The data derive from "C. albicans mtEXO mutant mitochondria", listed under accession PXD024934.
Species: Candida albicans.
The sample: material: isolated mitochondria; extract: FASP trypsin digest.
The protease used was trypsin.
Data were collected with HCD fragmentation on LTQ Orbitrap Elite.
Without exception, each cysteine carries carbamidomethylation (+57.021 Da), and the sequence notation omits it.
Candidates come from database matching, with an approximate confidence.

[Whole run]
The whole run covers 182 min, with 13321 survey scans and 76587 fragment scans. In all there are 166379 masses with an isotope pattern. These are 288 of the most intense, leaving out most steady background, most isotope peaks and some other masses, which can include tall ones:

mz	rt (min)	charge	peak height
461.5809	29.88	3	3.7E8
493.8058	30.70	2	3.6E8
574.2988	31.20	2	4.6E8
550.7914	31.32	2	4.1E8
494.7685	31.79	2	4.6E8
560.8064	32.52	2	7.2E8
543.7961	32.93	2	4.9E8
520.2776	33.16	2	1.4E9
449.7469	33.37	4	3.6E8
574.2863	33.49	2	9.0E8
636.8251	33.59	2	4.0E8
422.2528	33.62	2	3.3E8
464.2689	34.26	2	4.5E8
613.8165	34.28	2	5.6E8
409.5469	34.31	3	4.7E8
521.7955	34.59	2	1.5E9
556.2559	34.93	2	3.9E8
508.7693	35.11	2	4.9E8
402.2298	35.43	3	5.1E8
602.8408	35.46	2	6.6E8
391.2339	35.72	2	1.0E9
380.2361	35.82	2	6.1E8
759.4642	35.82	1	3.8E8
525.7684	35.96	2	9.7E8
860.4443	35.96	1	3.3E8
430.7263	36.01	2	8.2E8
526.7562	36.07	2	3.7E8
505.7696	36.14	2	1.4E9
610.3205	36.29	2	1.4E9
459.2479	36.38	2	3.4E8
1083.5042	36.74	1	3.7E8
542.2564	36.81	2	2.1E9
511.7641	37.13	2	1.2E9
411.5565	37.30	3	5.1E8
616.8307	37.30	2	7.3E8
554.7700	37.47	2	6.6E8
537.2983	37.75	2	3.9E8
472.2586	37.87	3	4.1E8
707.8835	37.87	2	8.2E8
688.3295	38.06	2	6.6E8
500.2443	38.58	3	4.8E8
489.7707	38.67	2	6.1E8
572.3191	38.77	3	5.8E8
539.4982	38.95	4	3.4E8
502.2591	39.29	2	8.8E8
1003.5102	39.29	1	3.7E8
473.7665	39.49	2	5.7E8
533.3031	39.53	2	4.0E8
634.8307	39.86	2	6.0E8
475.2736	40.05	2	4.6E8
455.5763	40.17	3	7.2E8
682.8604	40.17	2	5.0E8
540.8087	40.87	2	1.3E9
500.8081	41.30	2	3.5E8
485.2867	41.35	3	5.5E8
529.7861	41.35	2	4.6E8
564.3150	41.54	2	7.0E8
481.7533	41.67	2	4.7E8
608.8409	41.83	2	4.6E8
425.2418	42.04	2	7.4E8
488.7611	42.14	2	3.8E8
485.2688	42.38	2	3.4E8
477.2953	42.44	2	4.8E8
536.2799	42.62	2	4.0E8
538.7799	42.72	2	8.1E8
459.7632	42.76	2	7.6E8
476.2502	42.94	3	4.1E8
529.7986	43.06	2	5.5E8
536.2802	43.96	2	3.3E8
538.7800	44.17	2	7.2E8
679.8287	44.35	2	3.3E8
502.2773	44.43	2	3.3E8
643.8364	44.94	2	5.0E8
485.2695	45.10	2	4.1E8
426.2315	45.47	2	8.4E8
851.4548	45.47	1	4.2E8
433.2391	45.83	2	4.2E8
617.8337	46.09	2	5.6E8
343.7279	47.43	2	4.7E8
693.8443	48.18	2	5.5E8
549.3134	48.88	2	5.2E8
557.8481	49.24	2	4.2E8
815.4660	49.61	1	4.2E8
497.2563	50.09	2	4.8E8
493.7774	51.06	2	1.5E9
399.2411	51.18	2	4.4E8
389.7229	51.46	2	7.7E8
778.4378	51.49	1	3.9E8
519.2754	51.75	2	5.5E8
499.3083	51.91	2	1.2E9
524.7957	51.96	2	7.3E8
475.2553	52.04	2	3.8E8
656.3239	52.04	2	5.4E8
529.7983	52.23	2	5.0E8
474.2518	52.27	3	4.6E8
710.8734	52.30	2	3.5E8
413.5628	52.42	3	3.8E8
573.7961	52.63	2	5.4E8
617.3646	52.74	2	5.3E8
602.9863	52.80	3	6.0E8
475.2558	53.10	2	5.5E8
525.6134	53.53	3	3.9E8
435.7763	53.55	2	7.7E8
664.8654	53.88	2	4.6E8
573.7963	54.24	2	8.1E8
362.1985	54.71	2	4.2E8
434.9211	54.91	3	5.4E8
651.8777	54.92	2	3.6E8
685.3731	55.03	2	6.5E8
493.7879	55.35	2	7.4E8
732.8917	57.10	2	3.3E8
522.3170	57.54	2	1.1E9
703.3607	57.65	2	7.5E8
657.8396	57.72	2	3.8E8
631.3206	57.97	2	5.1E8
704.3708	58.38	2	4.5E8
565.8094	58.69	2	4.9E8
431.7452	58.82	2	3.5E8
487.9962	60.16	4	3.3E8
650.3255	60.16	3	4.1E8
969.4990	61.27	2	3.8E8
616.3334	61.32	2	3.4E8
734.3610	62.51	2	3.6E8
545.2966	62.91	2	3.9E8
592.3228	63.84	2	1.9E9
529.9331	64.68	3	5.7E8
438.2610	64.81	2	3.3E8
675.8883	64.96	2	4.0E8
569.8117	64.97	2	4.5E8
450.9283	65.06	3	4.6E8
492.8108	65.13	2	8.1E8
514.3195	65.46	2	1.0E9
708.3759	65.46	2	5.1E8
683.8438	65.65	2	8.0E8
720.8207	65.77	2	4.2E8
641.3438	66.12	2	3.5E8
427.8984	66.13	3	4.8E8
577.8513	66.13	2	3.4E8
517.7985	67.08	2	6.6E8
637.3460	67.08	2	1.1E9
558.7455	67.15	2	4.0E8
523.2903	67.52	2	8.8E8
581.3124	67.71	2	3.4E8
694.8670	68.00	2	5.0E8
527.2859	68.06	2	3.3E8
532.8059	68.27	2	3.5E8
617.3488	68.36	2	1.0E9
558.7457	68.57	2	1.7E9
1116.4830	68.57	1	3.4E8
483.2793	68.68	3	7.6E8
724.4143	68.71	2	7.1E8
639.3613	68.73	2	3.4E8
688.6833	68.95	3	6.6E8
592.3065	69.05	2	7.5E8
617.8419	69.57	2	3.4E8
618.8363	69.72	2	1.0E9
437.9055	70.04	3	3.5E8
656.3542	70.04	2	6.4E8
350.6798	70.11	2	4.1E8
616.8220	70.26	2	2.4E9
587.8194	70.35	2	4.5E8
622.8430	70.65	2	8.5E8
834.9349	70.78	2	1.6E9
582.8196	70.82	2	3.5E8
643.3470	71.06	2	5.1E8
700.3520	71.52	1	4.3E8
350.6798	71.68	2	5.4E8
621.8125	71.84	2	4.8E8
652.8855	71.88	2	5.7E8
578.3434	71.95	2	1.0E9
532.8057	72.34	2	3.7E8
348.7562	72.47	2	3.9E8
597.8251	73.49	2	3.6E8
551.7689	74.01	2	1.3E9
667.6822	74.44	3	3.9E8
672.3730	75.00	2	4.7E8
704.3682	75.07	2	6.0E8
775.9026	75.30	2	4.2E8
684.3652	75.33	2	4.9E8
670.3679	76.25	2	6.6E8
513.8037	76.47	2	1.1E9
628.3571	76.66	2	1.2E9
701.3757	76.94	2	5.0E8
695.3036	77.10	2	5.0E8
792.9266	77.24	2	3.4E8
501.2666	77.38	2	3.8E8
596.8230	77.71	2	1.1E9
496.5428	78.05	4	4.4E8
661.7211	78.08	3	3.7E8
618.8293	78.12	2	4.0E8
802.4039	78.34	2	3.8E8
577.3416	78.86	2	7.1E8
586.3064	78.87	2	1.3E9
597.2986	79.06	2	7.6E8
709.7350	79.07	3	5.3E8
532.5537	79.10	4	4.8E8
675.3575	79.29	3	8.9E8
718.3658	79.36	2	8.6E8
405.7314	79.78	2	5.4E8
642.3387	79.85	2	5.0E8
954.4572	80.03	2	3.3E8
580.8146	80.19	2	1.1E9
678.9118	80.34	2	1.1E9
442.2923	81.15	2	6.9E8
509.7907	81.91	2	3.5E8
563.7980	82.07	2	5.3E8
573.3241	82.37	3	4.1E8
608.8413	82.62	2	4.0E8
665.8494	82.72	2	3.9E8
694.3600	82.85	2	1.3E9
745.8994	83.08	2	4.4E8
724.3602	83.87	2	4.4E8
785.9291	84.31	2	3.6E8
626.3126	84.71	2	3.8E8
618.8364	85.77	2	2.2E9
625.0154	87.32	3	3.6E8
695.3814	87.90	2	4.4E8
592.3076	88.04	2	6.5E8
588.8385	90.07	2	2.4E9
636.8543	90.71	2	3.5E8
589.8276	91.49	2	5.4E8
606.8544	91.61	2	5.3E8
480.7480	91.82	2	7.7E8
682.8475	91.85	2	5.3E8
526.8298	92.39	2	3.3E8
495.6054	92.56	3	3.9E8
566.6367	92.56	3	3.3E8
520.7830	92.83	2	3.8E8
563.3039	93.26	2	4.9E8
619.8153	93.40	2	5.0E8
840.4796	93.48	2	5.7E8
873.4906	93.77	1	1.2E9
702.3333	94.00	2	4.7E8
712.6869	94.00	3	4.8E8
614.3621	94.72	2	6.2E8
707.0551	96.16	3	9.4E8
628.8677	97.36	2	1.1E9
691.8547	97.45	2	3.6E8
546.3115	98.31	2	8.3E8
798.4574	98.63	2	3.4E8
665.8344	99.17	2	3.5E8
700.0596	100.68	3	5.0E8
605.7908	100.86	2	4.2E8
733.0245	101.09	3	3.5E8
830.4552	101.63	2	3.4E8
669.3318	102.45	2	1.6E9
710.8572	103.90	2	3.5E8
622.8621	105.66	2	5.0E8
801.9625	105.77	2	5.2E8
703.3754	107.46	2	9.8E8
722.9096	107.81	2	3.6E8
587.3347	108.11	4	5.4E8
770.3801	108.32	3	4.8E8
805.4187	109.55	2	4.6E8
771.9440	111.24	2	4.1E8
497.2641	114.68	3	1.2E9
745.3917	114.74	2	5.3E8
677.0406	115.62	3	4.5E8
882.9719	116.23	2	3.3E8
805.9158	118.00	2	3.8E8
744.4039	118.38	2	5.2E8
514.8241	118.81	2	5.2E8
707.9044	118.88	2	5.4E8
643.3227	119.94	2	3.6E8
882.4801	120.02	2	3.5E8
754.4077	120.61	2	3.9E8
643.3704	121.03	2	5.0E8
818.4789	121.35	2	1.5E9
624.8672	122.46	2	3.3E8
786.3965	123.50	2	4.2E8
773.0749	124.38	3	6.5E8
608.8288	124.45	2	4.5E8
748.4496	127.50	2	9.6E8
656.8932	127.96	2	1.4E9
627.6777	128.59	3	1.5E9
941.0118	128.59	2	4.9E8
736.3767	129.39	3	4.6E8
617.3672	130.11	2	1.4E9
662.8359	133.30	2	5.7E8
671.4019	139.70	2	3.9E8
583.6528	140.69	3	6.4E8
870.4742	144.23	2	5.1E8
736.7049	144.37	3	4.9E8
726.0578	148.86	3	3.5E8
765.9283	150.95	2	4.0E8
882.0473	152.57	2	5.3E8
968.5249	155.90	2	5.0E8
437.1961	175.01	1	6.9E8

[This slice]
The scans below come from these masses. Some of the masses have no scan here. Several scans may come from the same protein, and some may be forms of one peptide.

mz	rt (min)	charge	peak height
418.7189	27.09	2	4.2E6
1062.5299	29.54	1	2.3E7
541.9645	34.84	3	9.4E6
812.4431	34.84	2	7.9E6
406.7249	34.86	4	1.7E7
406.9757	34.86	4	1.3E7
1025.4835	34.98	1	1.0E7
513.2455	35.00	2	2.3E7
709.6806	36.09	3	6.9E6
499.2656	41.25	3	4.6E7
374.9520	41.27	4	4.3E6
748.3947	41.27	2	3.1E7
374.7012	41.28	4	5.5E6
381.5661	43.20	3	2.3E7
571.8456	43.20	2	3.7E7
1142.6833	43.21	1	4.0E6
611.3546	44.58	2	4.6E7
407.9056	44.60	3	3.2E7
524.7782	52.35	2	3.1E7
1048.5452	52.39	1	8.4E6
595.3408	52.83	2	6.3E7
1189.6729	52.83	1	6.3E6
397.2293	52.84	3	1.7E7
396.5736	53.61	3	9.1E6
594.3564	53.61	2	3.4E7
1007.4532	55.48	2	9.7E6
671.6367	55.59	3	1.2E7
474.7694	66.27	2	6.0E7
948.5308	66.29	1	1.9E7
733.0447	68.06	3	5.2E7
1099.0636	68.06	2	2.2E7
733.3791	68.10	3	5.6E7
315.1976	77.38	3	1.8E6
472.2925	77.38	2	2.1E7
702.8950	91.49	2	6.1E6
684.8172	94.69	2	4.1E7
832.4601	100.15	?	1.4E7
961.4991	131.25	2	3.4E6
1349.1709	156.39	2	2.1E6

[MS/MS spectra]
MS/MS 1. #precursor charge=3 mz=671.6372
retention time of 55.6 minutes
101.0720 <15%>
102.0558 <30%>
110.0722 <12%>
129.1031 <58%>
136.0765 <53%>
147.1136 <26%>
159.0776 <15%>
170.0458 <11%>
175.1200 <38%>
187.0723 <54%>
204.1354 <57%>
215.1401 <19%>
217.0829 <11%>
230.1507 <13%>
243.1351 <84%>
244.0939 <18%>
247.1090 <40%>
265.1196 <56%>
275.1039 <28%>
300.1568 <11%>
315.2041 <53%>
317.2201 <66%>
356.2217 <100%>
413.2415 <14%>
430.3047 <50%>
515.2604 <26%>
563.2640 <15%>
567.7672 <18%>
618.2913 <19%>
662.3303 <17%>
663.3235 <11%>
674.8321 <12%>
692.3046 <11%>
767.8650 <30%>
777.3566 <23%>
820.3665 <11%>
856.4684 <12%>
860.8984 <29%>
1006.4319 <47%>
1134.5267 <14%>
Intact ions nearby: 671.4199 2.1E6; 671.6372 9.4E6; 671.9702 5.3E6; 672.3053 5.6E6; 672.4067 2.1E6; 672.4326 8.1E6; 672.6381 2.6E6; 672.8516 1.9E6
What it could be: {"EYGEGELTKGEQECIDR": 0.99}
Source protein: Mitochondrial import inner membrane translocase subunit (TIM12, Q5AMM6)
Annotated peaks:
Imm-Q: 101.0720
a1+: 102.0558
Imm-Y: 136.0765
y1+: 175.1200
int GEG: 244.0939
a2+: 265.1196
b2-H2O+: 275.1039
int GEL: 300.1568
y4+: 563.2640
y9++: 567.7672
y10++: 618.2913
y11++: 674.8321
y5+: 692.3046
y13++: 767.8650
y6+: 820.3665
y15++: 860.8984
y8+: 1006.4319
y9+: 1134.5267

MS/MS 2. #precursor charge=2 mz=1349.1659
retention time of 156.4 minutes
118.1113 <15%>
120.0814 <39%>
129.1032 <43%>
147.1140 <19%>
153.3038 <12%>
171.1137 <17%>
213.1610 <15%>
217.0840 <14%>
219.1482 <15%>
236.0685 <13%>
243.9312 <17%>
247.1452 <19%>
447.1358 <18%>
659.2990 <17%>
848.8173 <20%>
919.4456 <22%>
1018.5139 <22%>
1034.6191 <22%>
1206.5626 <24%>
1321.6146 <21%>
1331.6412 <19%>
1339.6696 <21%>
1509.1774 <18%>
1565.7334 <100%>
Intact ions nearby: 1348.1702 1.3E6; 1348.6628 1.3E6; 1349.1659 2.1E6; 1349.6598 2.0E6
What it could be: {"FVLDTDDIVIPFDGESNLSEEITK via the M+1 peak": 0.90}
Source protein: YMC020W-like alpha/beta hydrolase domain-containing protein (CAALFM_C306290WA, A0A1D8PKG8)
Annotated peaks:
Imm-F: 120.0814
y1-H2O+: 129.1032
y1+: 147.1140
int VL: 213.1610
int DT: 217.0840
a2+: 219.1482
b2+: 247.1452
int DTDD: 447.1358
b8+: 919.4456
b9+: 1018.5139
y12+: 1321.6146
prec-H2O++: 1339.6696
y14+: 1565.7334

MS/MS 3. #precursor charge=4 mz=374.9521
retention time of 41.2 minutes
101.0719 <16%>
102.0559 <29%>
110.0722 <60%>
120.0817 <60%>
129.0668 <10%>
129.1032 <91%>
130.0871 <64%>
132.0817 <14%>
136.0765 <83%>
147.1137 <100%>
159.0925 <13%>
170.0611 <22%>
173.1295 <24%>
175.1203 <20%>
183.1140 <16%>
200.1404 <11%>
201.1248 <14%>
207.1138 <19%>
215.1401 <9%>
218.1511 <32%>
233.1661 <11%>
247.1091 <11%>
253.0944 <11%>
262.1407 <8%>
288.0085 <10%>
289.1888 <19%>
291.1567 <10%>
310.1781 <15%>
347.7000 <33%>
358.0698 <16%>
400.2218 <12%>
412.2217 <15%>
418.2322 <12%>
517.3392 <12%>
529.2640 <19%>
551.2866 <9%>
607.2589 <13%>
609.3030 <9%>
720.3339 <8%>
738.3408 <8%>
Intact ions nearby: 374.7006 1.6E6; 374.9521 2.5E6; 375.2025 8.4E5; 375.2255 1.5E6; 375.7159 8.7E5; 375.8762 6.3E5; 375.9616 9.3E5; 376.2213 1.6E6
What it could be: {"HDKDILEVQEAAK via the M+1 peak": 0.99}
Source protein: Small ribosomal subunit protein uS8m (CAALFM_C202270CA, Q5ALN2)
Annotated peaks:
Imm-Q: 101.0719
Imm-E: 102.0559
Imm-H: 110.0722
y1-H2O+: 129.1032
y1-NH3+: 130.0871
y1+: 147.1137
y2-H2O+: 200.1404
y2-NH3+: 201.1248
y2+: 218.1511
b2+: 253.0944
y3+: 289.1888
y4-H2O+: 400.2218
y4+: 418.2322
y5-NH3+: 529.2640
b5+: 609.3030

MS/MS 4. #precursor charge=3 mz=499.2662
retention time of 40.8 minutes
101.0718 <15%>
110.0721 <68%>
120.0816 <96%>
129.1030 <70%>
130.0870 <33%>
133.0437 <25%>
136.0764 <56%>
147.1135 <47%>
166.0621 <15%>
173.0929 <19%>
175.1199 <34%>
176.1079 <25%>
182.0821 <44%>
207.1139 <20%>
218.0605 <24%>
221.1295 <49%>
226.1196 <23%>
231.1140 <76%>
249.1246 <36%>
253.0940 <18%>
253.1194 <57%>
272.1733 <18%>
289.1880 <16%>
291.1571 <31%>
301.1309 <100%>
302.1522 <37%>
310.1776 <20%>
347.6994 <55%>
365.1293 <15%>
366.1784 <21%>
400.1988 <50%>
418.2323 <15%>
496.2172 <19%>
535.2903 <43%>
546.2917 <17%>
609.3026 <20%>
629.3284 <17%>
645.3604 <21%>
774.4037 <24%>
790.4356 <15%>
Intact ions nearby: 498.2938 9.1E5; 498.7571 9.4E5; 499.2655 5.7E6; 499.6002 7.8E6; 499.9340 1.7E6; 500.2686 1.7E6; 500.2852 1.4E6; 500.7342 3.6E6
What it could be: {"HDKDILEVQEAAK": 0.99}
Source protein: Small ribosomal subunit protein uS8m (CAALFM_C202270CA, Q5ALN2)
Annotated peaks:
Imm-Q: 101.0718
Imm-H: 110.0721
y1-H2O+: 129.1030
y1-NH3+: 130.0870
y1+: 147.1135
b2+: 253.0940
y3+: 289.1880
y4+: 418.2323
b4+: 496.2172
y5+: 546.2917
b5+: 609.3026
y6+: 645.3604
y7+: 774.4037

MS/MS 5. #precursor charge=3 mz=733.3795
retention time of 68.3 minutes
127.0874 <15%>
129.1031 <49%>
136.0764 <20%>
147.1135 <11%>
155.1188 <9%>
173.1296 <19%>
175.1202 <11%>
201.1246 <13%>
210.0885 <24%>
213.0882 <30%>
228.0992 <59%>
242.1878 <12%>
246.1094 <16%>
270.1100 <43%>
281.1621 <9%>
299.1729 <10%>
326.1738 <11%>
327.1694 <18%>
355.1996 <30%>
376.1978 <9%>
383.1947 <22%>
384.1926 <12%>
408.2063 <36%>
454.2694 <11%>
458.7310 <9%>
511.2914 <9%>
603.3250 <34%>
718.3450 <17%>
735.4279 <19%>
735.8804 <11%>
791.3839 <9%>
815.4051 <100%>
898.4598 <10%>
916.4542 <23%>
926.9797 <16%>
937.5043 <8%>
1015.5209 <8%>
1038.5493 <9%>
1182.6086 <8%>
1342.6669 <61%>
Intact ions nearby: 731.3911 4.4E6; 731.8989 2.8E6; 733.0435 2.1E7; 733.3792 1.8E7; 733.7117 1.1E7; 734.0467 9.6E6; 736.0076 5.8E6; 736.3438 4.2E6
What it could be: {"GSTVGPDLKPTEVTPDNINSR via the M+1 peak": 0.99}
Source protein: Small ribosomal subunit protein uS8m (CAALFM_C202270CA, Q5ALN2)
Annotated peaks:
int TV-CO: 173.1296
y1+: 175.1202
int TV: 201.1246
int PD: 213.0882
b3-H2O+: 228.0992
int LK: 242.1878
b3+: 246.1094
int GPD: 270.1100
int PDL: 326.1738
b4-H2O+: 327.1694
int TVGP: 355.1996
y3+: 376.1978
int GPDL: 383.1947
b5-H2O+: 384.1926
y7++: 408.2063
int PDLK: 454.2694
y8++: 458.7310
y5+: 603.3250
y6+: 718.3450
y13++: 735.8804
y7+: 815.4051
y16++: 898.4598
y8+: 916.4542
y17++: 926.9797
y9+: 1015.5209
b12+: 1182.6086
y12+: 1342.6669

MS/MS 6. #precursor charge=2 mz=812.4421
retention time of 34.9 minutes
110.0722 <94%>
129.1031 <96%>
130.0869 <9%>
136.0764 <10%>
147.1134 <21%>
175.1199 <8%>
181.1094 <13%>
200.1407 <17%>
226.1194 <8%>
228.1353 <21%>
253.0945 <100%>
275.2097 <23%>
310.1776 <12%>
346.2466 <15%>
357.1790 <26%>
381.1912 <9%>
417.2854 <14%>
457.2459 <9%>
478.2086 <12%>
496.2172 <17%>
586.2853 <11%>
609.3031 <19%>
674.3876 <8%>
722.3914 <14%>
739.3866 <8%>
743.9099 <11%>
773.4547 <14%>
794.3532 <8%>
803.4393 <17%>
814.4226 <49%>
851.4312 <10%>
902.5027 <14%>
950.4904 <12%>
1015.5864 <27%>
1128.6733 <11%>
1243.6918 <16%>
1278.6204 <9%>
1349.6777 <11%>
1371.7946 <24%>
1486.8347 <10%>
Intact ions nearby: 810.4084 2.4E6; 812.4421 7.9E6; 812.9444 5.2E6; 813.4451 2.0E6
Relative to scan 4, this peptide measures about 128.09 Da heavier. Recurring here: that scan's b2+, b4+, b5+ and y1+. Shifted by that mass: scan 4's y3+ to 417.2854 (y4+ here), y5+ to 674.3876 (y6+ here), y6+ to 773.4547 (y7+ here), y7+ to 902.5027 (y8+ here).
What it could be: {"HDKDILEVQEAAKK": 0.99}
Source protein: Small ribosomal subunit protein uS8m (CAALFM_C202270CA, Q5ALN2)
Annotated peaks:
Imm-H: 110.0722
y1-H2O+: 129.1031
y1-NH3+: 130.0869
y1+: 147.1134
int AK: 200.1407
int VQ: 228.1353
b2+: 253.0945
y2+: 275.2097
y3+: 346.2466
int EVQ: 357.1790
b3+: 381.1912
y4+: 417.2854
b4-H2O+: 478.2086
b4+: 496.2172
b5+: 609.3031
y6+: 674.3876
b6+: 722.3914
b13++: 739.3866
y13++: 743.9099
y7+: 773.4547
prec-H2O++: 803.4393
b7+: 851.4312
y8+: 902.5027
b8+: 950.4904
y9+: 1015.5864
y10+: 1128.6733
y11+: 1243.6918
b12+: 1349.6777
y12+: 1371.7946
y13+: 1486.8347

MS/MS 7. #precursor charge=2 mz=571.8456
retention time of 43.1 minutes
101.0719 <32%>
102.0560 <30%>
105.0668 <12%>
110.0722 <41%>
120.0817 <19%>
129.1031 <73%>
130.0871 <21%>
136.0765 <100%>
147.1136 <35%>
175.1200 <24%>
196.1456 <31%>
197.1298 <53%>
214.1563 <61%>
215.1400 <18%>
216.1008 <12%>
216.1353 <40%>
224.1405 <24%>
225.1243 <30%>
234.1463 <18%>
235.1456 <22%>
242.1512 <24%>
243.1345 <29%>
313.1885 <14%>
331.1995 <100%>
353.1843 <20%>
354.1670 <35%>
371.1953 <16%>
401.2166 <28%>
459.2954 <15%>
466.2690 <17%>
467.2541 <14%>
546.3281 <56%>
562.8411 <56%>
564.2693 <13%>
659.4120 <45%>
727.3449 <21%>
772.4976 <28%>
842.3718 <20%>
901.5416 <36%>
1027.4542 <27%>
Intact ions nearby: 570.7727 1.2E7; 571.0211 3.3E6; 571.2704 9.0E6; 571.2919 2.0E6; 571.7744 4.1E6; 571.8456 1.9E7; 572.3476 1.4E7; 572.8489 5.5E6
What it could be: {"QLELISKPSK": 0.99}
Source protein: Small ribosomal subunit protein uS8m (CAALFM_C202270CA, Q5ALN2)
Annotated peaks:
a1+: 101.0719
Imm-E: 102.0560
y1-H2O+: 129.1031
y1-NH3+: 130.0871
y1+: 147.1136
a2+: 214.1563
int LE-CO: 215.1400
y2-H2O+: 216.1353
b2-H2O+: 224.1405
b2-NH3+: 225.1243
y2+: 234.1463
b2+: 242.1512
int LE: 243.1345
y3-H2O+: 313.1885
y3+: 331.1995
b3-H2O+: 353.1843
b3-NH3+: 354.1670
b3+: 371.1953
y4+: 459.2954
b4-H2O+: 466.2690
b4-NH3+: 467.2541
y5+: 546.3281
prec-H2O++: 562.8411
y6+: 659.4120
y7+: 772.4976
y8+: 901.5416
Probable co-eluting peptide: IGQDYYPER (2+, m/z 570.77): y1+ 175.1200, y3+ 401.2166, y5+ 727.3449, y6+ 842.3718, y8+ 1027.4542

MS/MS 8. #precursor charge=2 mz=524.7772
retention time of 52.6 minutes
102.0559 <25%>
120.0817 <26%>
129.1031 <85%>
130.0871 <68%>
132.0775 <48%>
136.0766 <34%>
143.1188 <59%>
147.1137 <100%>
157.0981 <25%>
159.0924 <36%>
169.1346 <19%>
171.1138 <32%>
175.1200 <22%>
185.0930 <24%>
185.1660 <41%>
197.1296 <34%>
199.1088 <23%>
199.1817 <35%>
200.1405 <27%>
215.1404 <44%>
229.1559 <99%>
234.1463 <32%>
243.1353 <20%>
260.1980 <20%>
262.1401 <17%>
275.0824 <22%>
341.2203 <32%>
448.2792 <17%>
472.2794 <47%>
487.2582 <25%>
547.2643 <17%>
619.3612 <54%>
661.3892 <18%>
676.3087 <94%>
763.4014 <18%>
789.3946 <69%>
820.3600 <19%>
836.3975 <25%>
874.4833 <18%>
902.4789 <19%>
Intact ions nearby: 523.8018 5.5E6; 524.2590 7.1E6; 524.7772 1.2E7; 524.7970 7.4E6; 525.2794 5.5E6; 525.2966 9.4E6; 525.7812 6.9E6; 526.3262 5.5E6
What it could be: {"NCLNVTLSK": 0.99}
Source protein: Small ribosomal subunit protein uS8m (CAALFM_C202270CA, Q5ALN2)
Annotated peaks:
y1-H2O+: 129.1031
y1-NH3+: 130.0871
y1+: 147.1137
y2+: 234.1463
b2+: 275.0824
y4+: 448.2792
y6+: 661.3892
Probable co-eluting peptide: NRFEEIIK (2+, m/z 524.80): y2+ 260.1980, b4+ 547.2643, b5+ 676.3087, b6+ 789.3946, b7+ 902.4789

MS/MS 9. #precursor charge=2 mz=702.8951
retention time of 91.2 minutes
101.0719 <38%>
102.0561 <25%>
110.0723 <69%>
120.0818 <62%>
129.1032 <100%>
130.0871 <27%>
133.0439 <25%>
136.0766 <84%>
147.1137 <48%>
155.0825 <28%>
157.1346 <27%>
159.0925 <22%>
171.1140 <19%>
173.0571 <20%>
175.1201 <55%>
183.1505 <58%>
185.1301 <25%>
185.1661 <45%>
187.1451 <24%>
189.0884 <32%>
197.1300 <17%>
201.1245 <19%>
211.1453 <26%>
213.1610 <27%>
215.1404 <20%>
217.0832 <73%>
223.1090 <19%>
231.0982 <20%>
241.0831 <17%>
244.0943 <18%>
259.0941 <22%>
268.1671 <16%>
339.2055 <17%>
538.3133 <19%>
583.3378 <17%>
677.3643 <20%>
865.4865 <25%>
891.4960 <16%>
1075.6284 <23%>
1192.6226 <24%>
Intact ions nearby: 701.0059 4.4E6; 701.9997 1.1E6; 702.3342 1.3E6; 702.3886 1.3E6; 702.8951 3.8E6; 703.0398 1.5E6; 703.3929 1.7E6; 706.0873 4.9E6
What it could be: {"SELPISNQIYIK": 0.90}
Source protein: YMC020W-like alpha/beta hydrolase domain-containing protein (CAALFM_C306290WA, A0A1D8PKG8)
Annotated peaks:
Imm-Q: 101.0719
Imm-E: 102.0561
y1-H2O+: 129.1032
y1-NH3+: 130.0871
Imm-Y: 136.0766
y1+: 147.1137
a2+: 189.0884
b2+: 217.0832
y9++: 538.3133
y7+: 865.4865
y9+: 1075.6284

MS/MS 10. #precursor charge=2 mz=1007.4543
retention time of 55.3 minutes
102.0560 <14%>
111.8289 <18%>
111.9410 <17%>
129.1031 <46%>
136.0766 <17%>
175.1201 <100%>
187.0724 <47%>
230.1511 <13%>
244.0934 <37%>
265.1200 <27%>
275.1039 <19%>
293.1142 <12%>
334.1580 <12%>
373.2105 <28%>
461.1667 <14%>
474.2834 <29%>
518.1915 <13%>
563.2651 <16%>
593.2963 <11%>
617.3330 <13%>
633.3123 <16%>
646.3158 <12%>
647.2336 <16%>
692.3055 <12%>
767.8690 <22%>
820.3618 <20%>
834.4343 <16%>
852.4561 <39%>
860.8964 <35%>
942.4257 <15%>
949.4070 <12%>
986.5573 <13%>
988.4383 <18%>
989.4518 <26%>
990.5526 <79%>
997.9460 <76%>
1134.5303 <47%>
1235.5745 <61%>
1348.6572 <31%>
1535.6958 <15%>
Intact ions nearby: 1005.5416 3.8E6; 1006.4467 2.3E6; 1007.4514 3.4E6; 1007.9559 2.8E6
What it could be: {"EYGEGELTKGEQECIDR via the M+1 peak": 0.99}
Source protein: Mitochondrial import inner membrane translocase subunit (TIM12, Q5AMM6)
Annotated peaks:
a1+: 102.0560
Imm-Y: 136.0766
y1+: 175.1201
int GE: 187.0724
int TK: 230.1511
int GEG: 244.0934
a2+: 265.1200
b2-H2O+: 275.1039
b2+: 293.1142
b4-H2O+: 461.1667
b5-H2O+: 518.1915
y4+: 563.2651
b6-H2O+: 647.2336
y5+: 692.3055
y13++: 767.8690
y6+: 820.3618
y15++: 860.8964
y16++: 942.4257
y7+: 949.4070
b9-H2O+: 989.4518
prec-H2O++: 997.9460
y9+: 1134.5303
y10+: 1235.5745
y11+: 1348.6572

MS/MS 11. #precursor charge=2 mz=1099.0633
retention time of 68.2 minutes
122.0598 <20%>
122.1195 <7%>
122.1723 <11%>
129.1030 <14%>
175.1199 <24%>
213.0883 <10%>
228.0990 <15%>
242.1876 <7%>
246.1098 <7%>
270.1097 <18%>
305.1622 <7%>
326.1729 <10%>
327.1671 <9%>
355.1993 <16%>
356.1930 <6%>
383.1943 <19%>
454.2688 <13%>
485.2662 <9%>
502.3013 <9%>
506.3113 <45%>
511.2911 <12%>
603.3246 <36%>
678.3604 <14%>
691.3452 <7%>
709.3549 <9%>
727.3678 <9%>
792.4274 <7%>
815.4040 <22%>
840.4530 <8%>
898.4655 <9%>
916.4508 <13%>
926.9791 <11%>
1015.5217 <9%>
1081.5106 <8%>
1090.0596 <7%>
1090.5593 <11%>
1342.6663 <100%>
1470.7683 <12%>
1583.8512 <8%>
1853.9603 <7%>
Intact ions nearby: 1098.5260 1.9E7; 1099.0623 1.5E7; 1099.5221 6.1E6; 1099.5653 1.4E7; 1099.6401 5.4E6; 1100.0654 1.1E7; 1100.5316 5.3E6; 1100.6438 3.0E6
What it could be: {"GSTVGPDLKPTEVTPDNINSR": 0.99}
Source protein: Small ribosomal subunit protein uS8m (CAALFM_C202270CA, Q5ALN2)
Annotated peaks:
y1+: 175.1199
int PD: 213.0883
b3-H2O+: 228.0990
int LK: 242.1876
b3+: 246.1098
int GPD: 270.1097
int PDL: 326.1729
b4-H2O+: 327.1671
int TVGP: 355.1993
int GPDL: 383.1943
int PDLK: 454.2688
y5+: 603.3246
b8-H2O+: 709.3549
b8+: 727.3678
y14++: 792.4274
y7+: 815.4040
y16++: 898.4655
y8+: 916.4508
y17++: 926.9791
y9+: 1015.5217
prec-H2O++: 1090.0596
prec-NH3++: 1090.5593
y12+: 1342.6663
y13+: 1470.7683
y14+: 1583.8512

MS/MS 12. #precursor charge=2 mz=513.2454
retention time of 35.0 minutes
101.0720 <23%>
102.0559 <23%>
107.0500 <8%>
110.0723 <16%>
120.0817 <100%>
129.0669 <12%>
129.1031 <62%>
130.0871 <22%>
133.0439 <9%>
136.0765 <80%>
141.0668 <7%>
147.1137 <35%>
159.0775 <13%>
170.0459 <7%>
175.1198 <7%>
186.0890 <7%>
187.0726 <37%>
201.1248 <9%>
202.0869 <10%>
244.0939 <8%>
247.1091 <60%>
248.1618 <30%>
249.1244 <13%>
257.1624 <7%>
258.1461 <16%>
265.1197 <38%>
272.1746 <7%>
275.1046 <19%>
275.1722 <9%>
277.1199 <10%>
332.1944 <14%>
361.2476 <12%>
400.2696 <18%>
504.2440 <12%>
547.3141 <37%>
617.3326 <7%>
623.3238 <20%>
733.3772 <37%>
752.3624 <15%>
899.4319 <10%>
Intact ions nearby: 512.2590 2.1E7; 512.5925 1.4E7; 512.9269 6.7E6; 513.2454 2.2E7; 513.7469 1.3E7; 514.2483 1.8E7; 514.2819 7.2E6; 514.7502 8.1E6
What it could be: {"EYGEGELTK": 0.99}
Source protein: Mitochondrial import inner membrane translocase subunit (TIM12, Q5AMM6)
Annotated peaks:
a1+: 102.0559
y1-H2O+: 129.1031
y1-NH3+: 130.0871
Imm-Y: 136.0765
y1+: 147.1137
int GEG: 244.0939
y2+: 248.1618
a2+: 265.1197
b2-H2O+: 275.1046
y3+: 361.2476
prec-H2O++: 504.2440
y5+: 547.3141
y7+: 733.3772

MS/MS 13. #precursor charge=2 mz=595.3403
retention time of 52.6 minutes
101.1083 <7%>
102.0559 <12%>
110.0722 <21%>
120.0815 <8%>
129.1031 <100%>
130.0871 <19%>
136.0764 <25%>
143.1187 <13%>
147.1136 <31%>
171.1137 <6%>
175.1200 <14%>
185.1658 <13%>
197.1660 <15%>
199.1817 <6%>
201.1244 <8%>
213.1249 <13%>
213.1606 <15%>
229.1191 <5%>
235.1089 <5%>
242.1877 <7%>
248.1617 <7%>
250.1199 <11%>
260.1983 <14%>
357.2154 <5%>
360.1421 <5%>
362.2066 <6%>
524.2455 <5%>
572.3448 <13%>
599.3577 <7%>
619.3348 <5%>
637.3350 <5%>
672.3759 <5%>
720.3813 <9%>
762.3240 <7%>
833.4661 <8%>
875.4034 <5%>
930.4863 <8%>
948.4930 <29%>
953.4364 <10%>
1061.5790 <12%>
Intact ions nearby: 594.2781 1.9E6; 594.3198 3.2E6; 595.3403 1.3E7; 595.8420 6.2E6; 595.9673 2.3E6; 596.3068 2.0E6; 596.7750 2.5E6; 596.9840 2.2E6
What it could be: {"KIDLTTEEIK": 0.99}
Source protein: Small ribosomal subunit protein uS8m (CAALFM_C202270CA, Q5ALN2)
Annotated peaks:
a1+: 101.1083
Imm-E: 102.0559
y1-H2O+: 129.1031
y1-NH3+: 130.0871
y1+: 147.1136
b2+: 242.1877
y2+: 260.1983
b3+: 357.2154
int TEE: 360.1421
y5+: 619.3348
y6+: 720.3813
y7+: 833.4661
b8+: 930.4863
y8+: 948.4930
y9+: 1061.5790

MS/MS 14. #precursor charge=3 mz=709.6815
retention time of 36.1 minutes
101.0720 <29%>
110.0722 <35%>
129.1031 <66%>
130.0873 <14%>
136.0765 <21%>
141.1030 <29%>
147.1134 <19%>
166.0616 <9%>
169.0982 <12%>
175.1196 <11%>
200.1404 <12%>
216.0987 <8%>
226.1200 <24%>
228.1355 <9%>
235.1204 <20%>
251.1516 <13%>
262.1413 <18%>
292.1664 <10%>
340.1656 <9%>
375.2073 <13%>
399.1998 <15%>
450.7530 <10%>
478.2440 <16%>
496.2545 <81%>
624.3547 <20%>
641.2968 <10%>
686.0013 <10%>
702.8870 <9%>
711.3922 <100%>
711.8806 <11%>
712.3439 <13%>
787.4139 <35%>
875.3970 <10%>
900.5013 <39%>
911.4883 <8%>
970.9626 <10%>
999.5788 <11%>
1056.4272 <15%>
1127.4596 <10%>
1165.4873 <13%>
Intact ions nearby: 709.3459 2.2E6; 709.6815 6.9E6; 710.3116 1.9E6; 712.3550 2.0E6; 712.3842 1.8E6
What it could be: {"APQNTEQGDDAVLYKPHDK via the M+1 peak": 0.99}
Source protein: YMC020W-like alpha/beta hydrolase domain-containing protein (CAALFM_C306290WA, A0A1D8PKG8)
Annotated peaks:
Imm-Q: 101.0720
Imm-H: 110.0722
y1-H2O+: 129.1031
y1-NH3+: 130.0873
Imm-Y: 136.0765
a2+: 141.1030
y1+: 147.1134
b2+: 169.0982
int NT: 216.0987
int PQ: 226.1200
int PH: 235.1204
y2+: 262.1413
int YK: 292.1664
int PQN: 340.1656
y3+: 399.1998
y7++: 450.7530
y4-H2O+: 478.2440
y4+: 496.2545
y5+: 624.3547
b6+: 641.2968
y6+: 787.4139
y7+: 900.5013
y17-NH3++: 970.9626
y8+: 999.5788
b10+: 1056.4272
b11+: 1127.4596

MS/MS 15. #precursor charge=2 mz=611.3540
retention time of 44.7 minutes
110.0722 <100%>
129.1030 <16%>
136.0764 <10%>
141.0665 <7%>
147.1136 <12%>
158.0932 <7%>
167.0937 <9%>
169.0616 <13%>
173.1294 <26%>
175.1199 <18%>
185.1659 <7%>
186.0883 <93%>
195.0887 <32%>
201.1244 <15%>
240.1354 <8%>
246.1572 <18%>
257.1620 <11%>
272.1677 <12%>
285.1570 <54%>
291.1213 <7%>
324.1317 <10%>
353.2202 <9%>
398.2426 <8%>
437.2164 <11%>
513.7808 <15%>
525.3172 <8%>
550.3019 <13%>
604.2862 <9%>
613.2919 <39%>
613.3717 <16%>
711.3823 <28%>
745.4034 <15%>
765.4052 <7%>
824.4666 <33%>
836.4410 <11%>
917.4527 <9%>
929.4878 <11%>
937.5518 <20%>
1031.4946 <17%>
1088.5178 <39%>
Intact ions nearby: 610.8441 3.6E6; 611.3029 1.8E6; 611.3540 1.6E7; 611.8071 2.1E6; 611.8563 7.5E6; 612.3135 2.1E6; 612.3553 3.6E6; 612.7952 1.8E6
What it could be: {"ANVIIGEHLQK": 0.99}
Source protein: Mitochondrial import inner membrane translocase subunit (TIM12, Q5AMM6)
Annotated peaks:
Imm-H: 110.0722
y1-H2O+: 129.1030
y1+: 147.1136
a2+: 158.0932
b2-NH3+: 169.0616
b2+: 186.0883
a3+: 257.1620
b3+: 285.1570
int GEH: 324.1317
b4+: 398.2426
int IGEH: 437.2164
y4+: 525.3172
y6+: 711.3823
y7+: 824.4666
y8+: 937.5518

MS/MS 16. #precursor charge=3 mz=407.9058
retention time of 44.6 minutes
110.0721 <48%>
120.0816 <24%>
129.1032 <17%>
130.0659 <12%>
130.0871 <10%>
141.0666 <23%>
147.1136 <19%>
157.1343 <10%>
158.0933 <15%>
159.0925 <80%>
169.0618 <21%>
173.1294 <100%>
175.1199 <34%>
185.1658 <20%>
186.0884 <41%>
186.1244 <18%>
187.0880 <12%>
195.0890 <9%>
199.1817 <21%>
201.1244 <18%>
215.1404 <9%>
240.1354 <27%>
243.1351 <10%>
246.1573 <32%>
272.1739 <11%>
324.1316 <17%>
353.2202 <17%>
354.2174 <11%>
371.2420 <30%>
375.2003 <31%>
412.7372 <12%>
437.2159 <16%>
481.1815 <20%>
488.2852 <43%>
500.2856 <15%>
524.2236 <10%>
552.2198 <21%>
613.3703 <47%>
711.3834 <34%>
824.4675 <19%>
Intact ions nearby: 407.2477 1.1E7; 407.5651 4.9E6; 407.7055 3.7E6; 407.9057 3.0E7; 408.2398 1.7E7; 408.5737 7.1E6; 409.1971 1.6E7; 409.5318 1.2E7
The same neutral mass as scan 15, in a different charge state and at about the same time. Recurring here: scan 15's b2+, y1+, y6+ and y7+.
What it could be: {"ANVIIGEHLQK": 0.90}
Source protein: Mitochondrial import inner membrane translocase subunit (TIM12, Q5AMM6)
Annotated peaks:
Imm-H: 110.0721
y1-H2O+: 129.1032
y1-NH3+: 130.0871
y1+: 147.1136
a2+: 158.0933
b2-NH3+: 169.0618
b2+: 186.0884
int GEH: 324.1316
y7++: 412.7372
int IGEH: 437.2159
y6+: 711.3834
y7+: 824.4675

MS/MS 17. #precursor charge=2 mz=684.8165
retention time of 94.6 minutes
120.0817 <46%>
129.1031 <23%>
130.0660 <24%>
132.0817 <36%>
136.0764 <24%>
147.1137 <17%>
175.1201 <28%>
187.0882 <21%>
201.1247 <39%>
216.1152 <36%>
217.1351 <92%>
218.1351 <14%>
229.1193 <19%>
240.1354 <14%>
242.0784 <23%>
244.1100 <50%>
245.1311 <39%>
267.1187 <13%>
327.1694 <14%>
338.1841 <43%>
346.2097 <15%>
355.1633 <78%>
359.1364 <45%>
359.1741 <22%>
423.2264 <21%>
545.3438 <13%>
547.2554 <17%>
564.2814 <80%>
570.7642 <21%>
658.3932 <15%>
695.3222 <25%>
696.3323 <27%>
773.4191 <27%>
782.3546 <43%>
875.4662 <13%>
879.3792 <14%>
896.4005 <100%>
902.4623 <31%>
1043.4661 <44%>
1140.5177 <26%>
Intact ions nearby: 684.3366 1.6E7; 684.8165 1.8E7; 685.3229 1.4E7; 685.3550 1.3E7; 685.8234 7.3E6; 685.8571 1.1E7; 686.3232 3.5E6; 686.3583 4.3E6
What it could be: {"LDPFNSMPEYR": 0.90}
Source protein: Mitochondrial import inner membrane translocase subunit (TIM12, Q5AMM6)
Annotated peaks:
Imm-F: 120.0817
Imm-Y: 136.0764
y1+: 175.1201
a2+: 201.1247
int PF-CO: 217.1351
b2+: 229.1193
int PF: 245.1311
y2+: 338.1841
int PFN: 359.1741
y4-NH3+: 547.2554
y4+: 564.2814
y9++: 570.7642
y5+: 695.3222
y6+: 782.3546
y7-NH3+: 879.3792
y7+: 896.4005
y8+: 1043.4661
y9+: 1140.5177

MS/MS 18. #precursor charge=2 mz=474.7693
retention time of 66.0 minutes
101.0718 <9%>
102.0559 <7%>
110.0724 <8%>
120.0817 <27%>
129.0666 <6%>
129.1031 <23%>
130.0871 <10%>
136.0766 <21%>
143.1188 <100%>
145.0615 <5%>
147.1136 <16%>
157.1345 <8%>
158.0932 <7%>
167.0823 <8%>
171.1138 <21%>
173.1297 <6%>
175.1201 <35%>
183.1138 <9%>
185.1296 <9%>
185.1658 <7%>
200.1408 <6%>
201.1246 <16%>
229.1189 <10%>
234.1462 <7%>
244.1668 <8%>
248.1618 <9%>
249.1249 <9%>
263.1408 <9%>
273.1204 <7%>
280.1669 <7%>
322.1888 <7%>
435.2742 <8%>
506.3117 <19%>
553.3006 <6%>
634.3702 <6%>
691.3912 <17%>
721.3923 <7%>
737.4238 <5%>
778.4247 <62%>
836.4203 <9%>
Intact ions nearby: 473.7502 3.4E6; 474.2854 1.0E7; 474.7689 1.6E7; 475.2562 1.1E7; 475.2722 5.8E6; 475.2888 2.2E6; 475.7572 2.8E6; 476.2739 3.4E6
What it could be: {"GISGQALFR": 0.99}
Source protein: Small ribosomal subunit protein uS8m (CAALFM_C202270CA, Q5ALN2)
Annotated peaks:
Imm-Q: 101.0718
Imm-F: 120.0817
a2+: 143.1188
int SG: 145.0615
int AL-CO: 157.1345
y1-NH3+: 158.0932
b2+: 171.1138
int IS-CO: 173.1297
y1+: 175.1201
int IS-H2O: 183.1138
int AL: 185.1296
int IS: 201.1246
int SGQ: 273.1204
y2+: 322.1888
y3+: 435.2742
y4+: 506.3117
y5+: 634.3702
y6+: 691.3912
y7+: 778.4247

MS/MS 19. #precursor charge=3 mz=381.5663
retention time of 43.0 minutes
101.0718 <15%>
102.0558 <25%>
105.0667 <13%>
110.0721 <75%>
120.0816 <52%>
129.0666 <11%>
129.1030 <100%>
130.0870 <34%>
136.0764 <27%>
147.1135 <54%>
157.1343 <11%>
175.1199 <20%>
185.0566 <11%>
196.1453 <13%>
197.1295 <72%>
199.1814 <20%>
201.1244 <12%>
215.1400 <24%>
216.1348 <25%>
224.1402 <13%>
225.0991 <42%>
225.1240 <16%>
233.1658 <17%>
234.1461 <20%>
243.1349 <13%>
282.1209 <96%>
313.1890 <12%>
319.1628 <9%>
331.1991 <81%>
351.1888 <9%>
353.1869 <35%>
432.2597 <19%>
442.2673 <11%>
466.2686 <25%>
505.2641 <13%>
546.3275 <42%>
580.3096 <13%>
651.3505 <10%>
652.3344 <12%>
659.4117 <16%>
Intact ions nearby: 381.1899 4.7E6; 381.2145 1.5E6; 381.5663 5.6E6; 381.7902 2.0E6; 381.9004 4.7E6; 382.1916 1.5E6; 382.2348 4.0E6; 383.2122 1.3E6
Same neutral mass as scan 7, at another charge and at about the same time. The peaks in common include that scan's y1+, y2+, y3+, y5+ and y6+.
What it could be: {"QLELISKPSK": 0.99}
Source protein: Small ribosomal subunit protein uS8m (CAALFM_C202270CA, Q5ALN2)
Annotated peaks:
a1+: 101.0718
Imm-E: 102.0558
y1-H2O+: 129.1030
y1-NH3+: 130.0870
y1+: 147.1135
y2-H2O+: 216.1348
b2-H2O+: 224.1402
b2-NH3+: 225.1240
y2+: 234.1461
y3-H2O+: 313.1890
y3+: 331.1991
b3-H2O+: 353.1869
y4-NH3+: 442.2673
b4-H2O+: 466.2686
y5+: 546.3275
y6+: 659.4117

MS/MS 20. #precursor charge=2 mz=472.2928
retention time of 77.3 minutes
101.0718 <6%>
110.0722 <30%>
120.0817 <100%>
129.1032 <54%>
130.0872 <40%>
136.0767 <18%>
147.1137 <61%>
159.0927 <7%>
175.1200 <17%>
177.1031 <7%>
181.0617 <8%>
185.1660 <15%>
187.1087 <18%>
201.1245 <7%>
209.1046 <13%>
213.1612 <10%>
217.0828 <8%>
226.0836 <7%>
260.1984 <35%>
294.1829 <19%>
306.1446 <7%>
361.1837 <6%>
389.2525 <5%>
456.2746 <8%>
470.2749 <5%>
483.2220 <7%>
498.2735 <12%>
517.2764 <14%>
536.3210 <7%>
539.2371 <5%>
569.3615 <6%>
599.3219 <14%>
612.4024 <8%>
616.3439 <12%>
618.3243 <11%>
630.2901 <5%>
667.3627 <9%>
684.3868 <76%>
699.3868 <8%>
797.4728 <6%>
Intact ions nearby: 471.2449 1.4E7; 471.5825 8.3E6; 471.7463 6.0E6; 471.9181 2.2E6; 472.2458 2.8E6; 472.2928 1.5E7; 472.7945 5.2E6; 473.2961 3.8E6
What it could be: {"RLWIDLK": 0.98}
Source protein: Small ribosomal subunit protein uS8m (CAALFM_C202270CA, Q5ALN2)
Annotated peaks:
y1-H2O+: 129.1032
y1-NH3+: 130.0872
y1+: 147.1137
Imm-W: 159.0927
y2+: 260.1984
b3+: 456.2746
b4+: 569.3615
b5-NH3+: 667.3627
b5+: 684.3868
b6+: 797.4728

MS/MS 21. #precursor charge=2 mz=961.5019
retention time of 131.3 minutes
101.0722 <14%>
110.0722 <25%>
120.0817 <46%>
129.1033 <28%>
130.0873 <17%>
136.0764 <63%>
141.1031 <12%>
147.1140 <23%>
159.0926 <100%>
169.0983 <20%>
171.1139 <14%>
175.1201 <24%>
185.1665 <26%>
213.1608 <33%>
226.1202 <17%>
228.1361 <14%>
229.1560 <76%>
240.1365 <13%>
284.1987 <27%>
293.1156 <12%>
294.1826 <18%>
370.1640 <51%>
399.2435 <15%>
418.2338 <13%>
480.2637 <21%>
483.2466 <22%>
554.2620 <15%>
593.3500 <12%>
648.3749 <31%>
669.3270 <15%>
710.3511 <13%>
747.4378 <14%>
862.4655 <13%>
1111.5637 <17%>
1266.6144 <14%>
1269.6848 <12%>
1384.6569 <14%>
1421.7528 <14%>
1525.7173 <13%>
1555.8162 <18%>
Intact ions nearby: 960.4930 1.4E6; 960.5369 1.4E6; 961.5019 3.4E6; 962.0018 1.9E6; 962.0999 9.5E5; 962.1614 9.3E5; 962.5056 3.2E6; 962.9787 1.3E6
What it could be: {"IGILGMAGVNNGPFYGVDK": 0.90}
Source protein: YMC020W-like alpha/beta hydrolase domain-containing protein (CAALFM_C306290WA, A0A1D8PKG8)
Annotated peaks:
Imm-F: 120.0817
y1-H2O+: 129.1033
y1-NH3+: 130.0873
Imm-Y: 136.0764
y1+: 147.1140
b2+: 171.1139
int AGV: 228.1361
b3+: 284.1987
y4+: 418.2338
y13++: 669.3270
y6-H2O+: 710.3511
y12+: 1266.6144
y15+: 1525.7173

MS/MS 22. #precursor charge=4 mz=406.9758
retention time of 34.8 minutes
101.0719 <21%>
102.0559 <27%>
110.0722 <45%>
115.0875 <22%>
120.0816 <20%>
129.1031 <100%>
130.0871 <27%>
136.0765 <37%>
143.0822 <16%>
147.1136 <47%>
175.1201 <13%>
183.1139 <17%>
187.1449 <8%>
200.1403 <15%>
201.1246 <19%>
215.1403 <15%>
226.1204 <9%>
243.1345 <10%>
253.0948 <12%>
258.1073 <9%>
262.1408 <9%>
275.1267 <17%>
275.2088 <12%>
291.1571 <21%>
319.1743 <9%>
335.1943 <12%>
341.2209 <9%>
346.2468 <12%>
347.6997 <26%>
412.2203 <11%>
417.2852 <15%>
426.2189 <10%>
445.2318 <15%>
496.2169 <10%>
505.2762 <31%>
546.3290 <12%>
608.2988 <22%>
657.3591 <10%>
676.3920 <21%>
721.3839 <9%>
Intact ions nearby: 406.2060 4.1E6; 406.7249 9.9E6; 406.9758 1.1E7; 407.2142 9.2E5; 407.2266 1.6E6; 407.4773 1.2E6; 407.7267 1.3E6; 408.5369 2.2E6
What it could be: {"HDKDILEVQEAAKK via the M+1 peak": 0.99}
Source protein: Small ribosomal subunit protein uS8m (CAALFM_C202270CA, Q5ALN2)
Annotated peaks:
Imm-Q: 101.0719
Imm-E: 102.0559
Imm-H: 110.0722
y1-H2O+: 129.1031
y1-NH3+: 130.0871
y1+: 147.1136
b2+: 253.0948
y2+: 275.2088
y3+: 346.2468
y4+: 417.2852
b7++: 426.2189
b4+: 496.2169
y5+: 546.3290
y6-NH3+: 657.3591

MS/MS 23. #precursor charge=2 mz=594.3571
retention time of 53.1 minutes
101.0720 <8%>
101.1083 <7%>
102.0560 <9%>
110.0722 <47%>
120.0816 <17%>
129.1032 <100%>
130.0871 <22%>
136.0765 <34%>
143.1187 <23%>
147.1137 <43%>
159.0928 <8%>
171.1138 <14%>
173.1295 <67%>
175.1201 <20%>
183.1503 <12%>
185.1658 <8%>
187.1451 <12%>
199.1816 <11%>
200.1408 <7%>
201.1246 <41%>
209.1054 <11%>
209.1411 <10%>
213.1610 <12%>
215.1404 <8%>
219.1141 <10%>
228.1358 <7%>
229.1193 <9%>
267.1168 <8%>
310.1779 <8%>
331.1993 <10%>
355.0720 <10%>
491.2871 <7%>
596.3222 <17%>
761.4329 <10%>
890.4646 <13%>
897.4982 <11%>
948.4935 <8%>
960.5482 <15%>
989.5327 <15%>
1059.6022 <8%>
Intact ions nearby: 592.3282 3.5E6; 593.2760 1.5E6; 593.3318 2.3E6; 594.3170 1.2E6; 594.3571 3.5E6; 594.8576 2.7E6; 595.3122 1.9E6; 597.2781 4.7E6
What it could be: {"KVQDILASSVK": 0.90}
Source protein: Mitochondrial import inner membrane translocase subunit (TIM12, Q5AMM6)
Annotated peaks:
Imm-Q: 101.0720
a1+: 101.1083
y1-H2O+: 129.1032
y1-NH3+: 130.0871
y1+: 147.1137
y5+: 491.2871
y9+: 960.5482
y10+: 1059.6022

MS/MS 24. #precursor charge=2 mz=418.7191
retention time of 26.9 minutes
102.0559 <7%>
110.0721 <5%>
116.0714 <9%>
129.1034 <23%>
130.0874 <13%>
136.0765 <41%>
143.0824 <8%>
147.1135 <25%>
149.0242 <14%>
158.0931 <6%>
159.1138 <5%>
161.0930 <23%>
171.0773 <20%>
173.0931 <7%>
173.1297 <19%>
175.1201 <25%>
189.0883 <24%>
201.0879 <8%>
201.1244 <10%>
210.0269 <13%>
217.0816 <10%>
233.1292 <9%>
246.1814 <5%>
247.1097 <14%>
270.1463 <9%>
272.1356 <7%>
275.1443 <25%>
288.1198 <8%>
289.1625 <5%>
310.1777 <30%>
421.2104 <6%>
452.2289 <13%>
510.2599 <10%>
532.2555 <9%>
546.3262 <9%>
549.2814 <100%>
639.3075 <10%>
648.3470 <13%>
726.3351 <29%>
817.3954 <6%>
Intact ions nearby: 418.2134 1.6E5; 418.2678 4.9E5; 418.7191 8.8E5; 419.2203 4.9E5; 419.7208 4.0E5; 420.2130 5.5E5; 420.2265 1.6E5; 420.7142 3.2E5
What it could be: {"TSVPYNR": 0.99}
Source protein: Small ribosomal subunit protein uS8m (CAALFM_C202270CA, Q5ALN2)
Annotated peaks:
Imm-Y: 136.0765
y1-NH3+: 158.0931
a2+: 161.0930
b2-H2O+: 171.0773
y1+: 175.1201
b2+: 189.0883
b3-H2O+: 270.1463
y2-NH3+: 272.1356
y4++: 275.1443
y2+: 289.1625
y3+: 452.2289
y4-NH3+: 532.2555
y4+: 549.2814
y5+: 648.3470

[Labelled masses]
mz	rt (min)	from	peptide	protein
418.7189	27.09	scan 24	TSVPYNR	Small ribosomal subunit protein uS8m (Q5ALN2)
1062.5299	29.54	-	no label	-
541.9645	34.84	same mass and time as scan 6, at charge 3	HDKDILEVQEAAKK	Small ribosomal subunit protein uS8m (Q5ALN2)
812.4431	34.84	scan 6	HDKDILEVQEAAKK	Small ribosomal subunit protein uS8m (Q5ALN2)
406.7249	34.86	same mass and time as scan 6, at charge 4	HDKDILEVQEAAKK	Small ribosomal subunit protein uS8m (Q5ALN2)
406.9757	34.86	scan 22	HDKDILEVQEAAKK via the M+1 peak	Small ribosomal subunit protein uS8m (Q5ALN2)
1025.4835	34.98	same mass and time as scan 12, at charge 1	EYGEGELTK	TIM12
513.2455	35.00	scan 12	EYGEGELTK	TIM12
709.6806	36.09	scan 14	APQNTEQGDDAVLYKPHDK via the M+1 peak	YMC020W-like alpha/beta hydrolase domain-containing protein (A0A1D8PKG8)
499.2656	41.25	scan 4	HDKDILEVQEAAK	Small ribosomal subunit protein uS8m (Q5ALN2)
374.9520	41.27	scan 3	HDKDILEVQEAAK via the M+1 peak	Small ribosomal subunit protein uS8m (Q5ALN2)
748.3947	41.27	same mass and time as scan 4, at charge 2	HDKDILEVQEAAK	Small ribosomal subunit protein uS8m (Q5ALN2)
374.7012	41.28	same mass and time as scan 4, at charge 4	HDKDILEVQEAAK	Small ribosomal subunit protein uS8m (Q5ALN2)
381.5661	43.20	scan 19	QLELISKPSK	Small ribosomal subunit protein uS8m (Q5ALN2)
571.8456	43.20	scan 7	QLELISKPSK	Small ribosomal subunit protein uS8m (Q5ALN2)
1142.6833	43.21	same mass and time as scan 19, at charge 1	QLELISKPSK	Small ribosomal subunit protein uS8m (Q5ALN2)
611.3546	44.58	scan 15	ANVIIGEHLQK	TIM12
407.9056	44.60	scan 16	ANVIIGEHLQK	TIM12
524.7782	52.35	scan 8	NCLNVTLSK	Small ribosomal subunit protein uS8m (Q5ALN2)
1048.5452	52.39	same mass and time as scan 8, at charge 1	NCLNVTLSK	Small ribosomal subunit protein uS8m (Q5ALN2)
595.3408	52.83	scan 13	KIDLTTEEIK	Small ribosomal subunit protein uS8m (Q5ALN2)
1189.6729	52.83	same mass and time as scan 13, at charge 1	KIDLTTEEIK	Small ribosomal subunit protein uS8m (Q5ALN2)
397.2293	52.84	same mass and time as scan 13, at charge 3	KIDLTTEEIK	Small ribosomal subunit protein uS8m (Q5ALN2)
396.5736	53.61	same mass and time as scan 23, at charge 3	KVQDILASSVK	TIM12
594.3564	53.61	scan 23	KVQDILASSVK	TIM12
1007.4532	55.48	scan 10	EYGEGELTKGEQECIDR via the M+1 peak	TIM12
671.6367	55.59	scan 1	EYGEGELTKGEQECIDR	TIM12
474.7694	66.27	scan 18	GISGQALFR	Small ribosomal subunit protein uS8m (Q5ALN2)
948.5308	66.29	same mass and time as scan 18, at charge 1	GISGQALFR	Small ribosomal subunit protein uS8m (Q5ALN2)
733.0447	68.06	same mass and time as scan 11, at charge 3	GSTVGPDLKPTEVTPDNINSR	Small ribosomal subunit protein uS8m (Q5ALN2)
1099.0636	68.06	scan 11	GSTVGPDLKPTEVTPDNINSR	Small ribosomal subunit protein uS8m (Q5ALN2)
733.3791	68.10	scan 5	GSTVGPDLKPTEVTPDNINSR via the M+1 peak	Small ribosomal subunit protein uS8m (Q5ALN2)
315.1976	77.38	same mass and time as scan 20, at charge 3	RLWIDLK	Small ribosomal subunit protein uS8m (Q5ALN2)
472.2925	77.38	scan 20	RLWIDLK	Small ribosomal subunit protein uS8m (Q5ALN2)
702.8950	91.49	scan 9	SELPISNQIYIK	YMC020W-like alpha/beta hydrolase domain-containing protein (A0A1D8PKG8)
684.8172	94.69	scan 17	LDPFNSMPEYR	TIM12
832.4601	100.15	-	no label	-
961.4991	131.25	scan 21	IGILGMAGVNNGPFYGVDK	YMC020W-like alpha/beta hydrolase domain-containing protein (A0A1D8PKG8)
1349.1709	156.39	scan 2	FVLDTDDIVIPFDGESNLSEEITK via the M+1 peak	YMC020W-like alpha/beta hydrolase domain-containing protein (A0A1D8PKG8)

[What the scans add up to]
- Scans 1, 10, 12, 15, 16, 17 and 23: 5 peptides of Mitochondrial import inner membrane translocase subunit (TIM12, Q5AMM6). These scans cover residues 50-66, 74-84 and 87-108 of its 109 residues.
- Scans 2, 9, 14 and 21: 4 peptides of YMC020W-like alpha/beta hydrolase domain-containing protein (CAALFM_C306290WA, A0A1D8PKG8). These scans cover residues 130-148, 475-493 and 634-669 of its 751 residues.
- Scans 3, 4, 5, 6, 7, 8, 11, 13, 18, 19, 20, 22 and 24: 9 peptides of Small ribosomal subunit protein uS8m (CAALFM_C202270CA, Q5ALN2). These scans cover residues 15-30, 51-78, 88-107 and 131-153 of its 155 residues.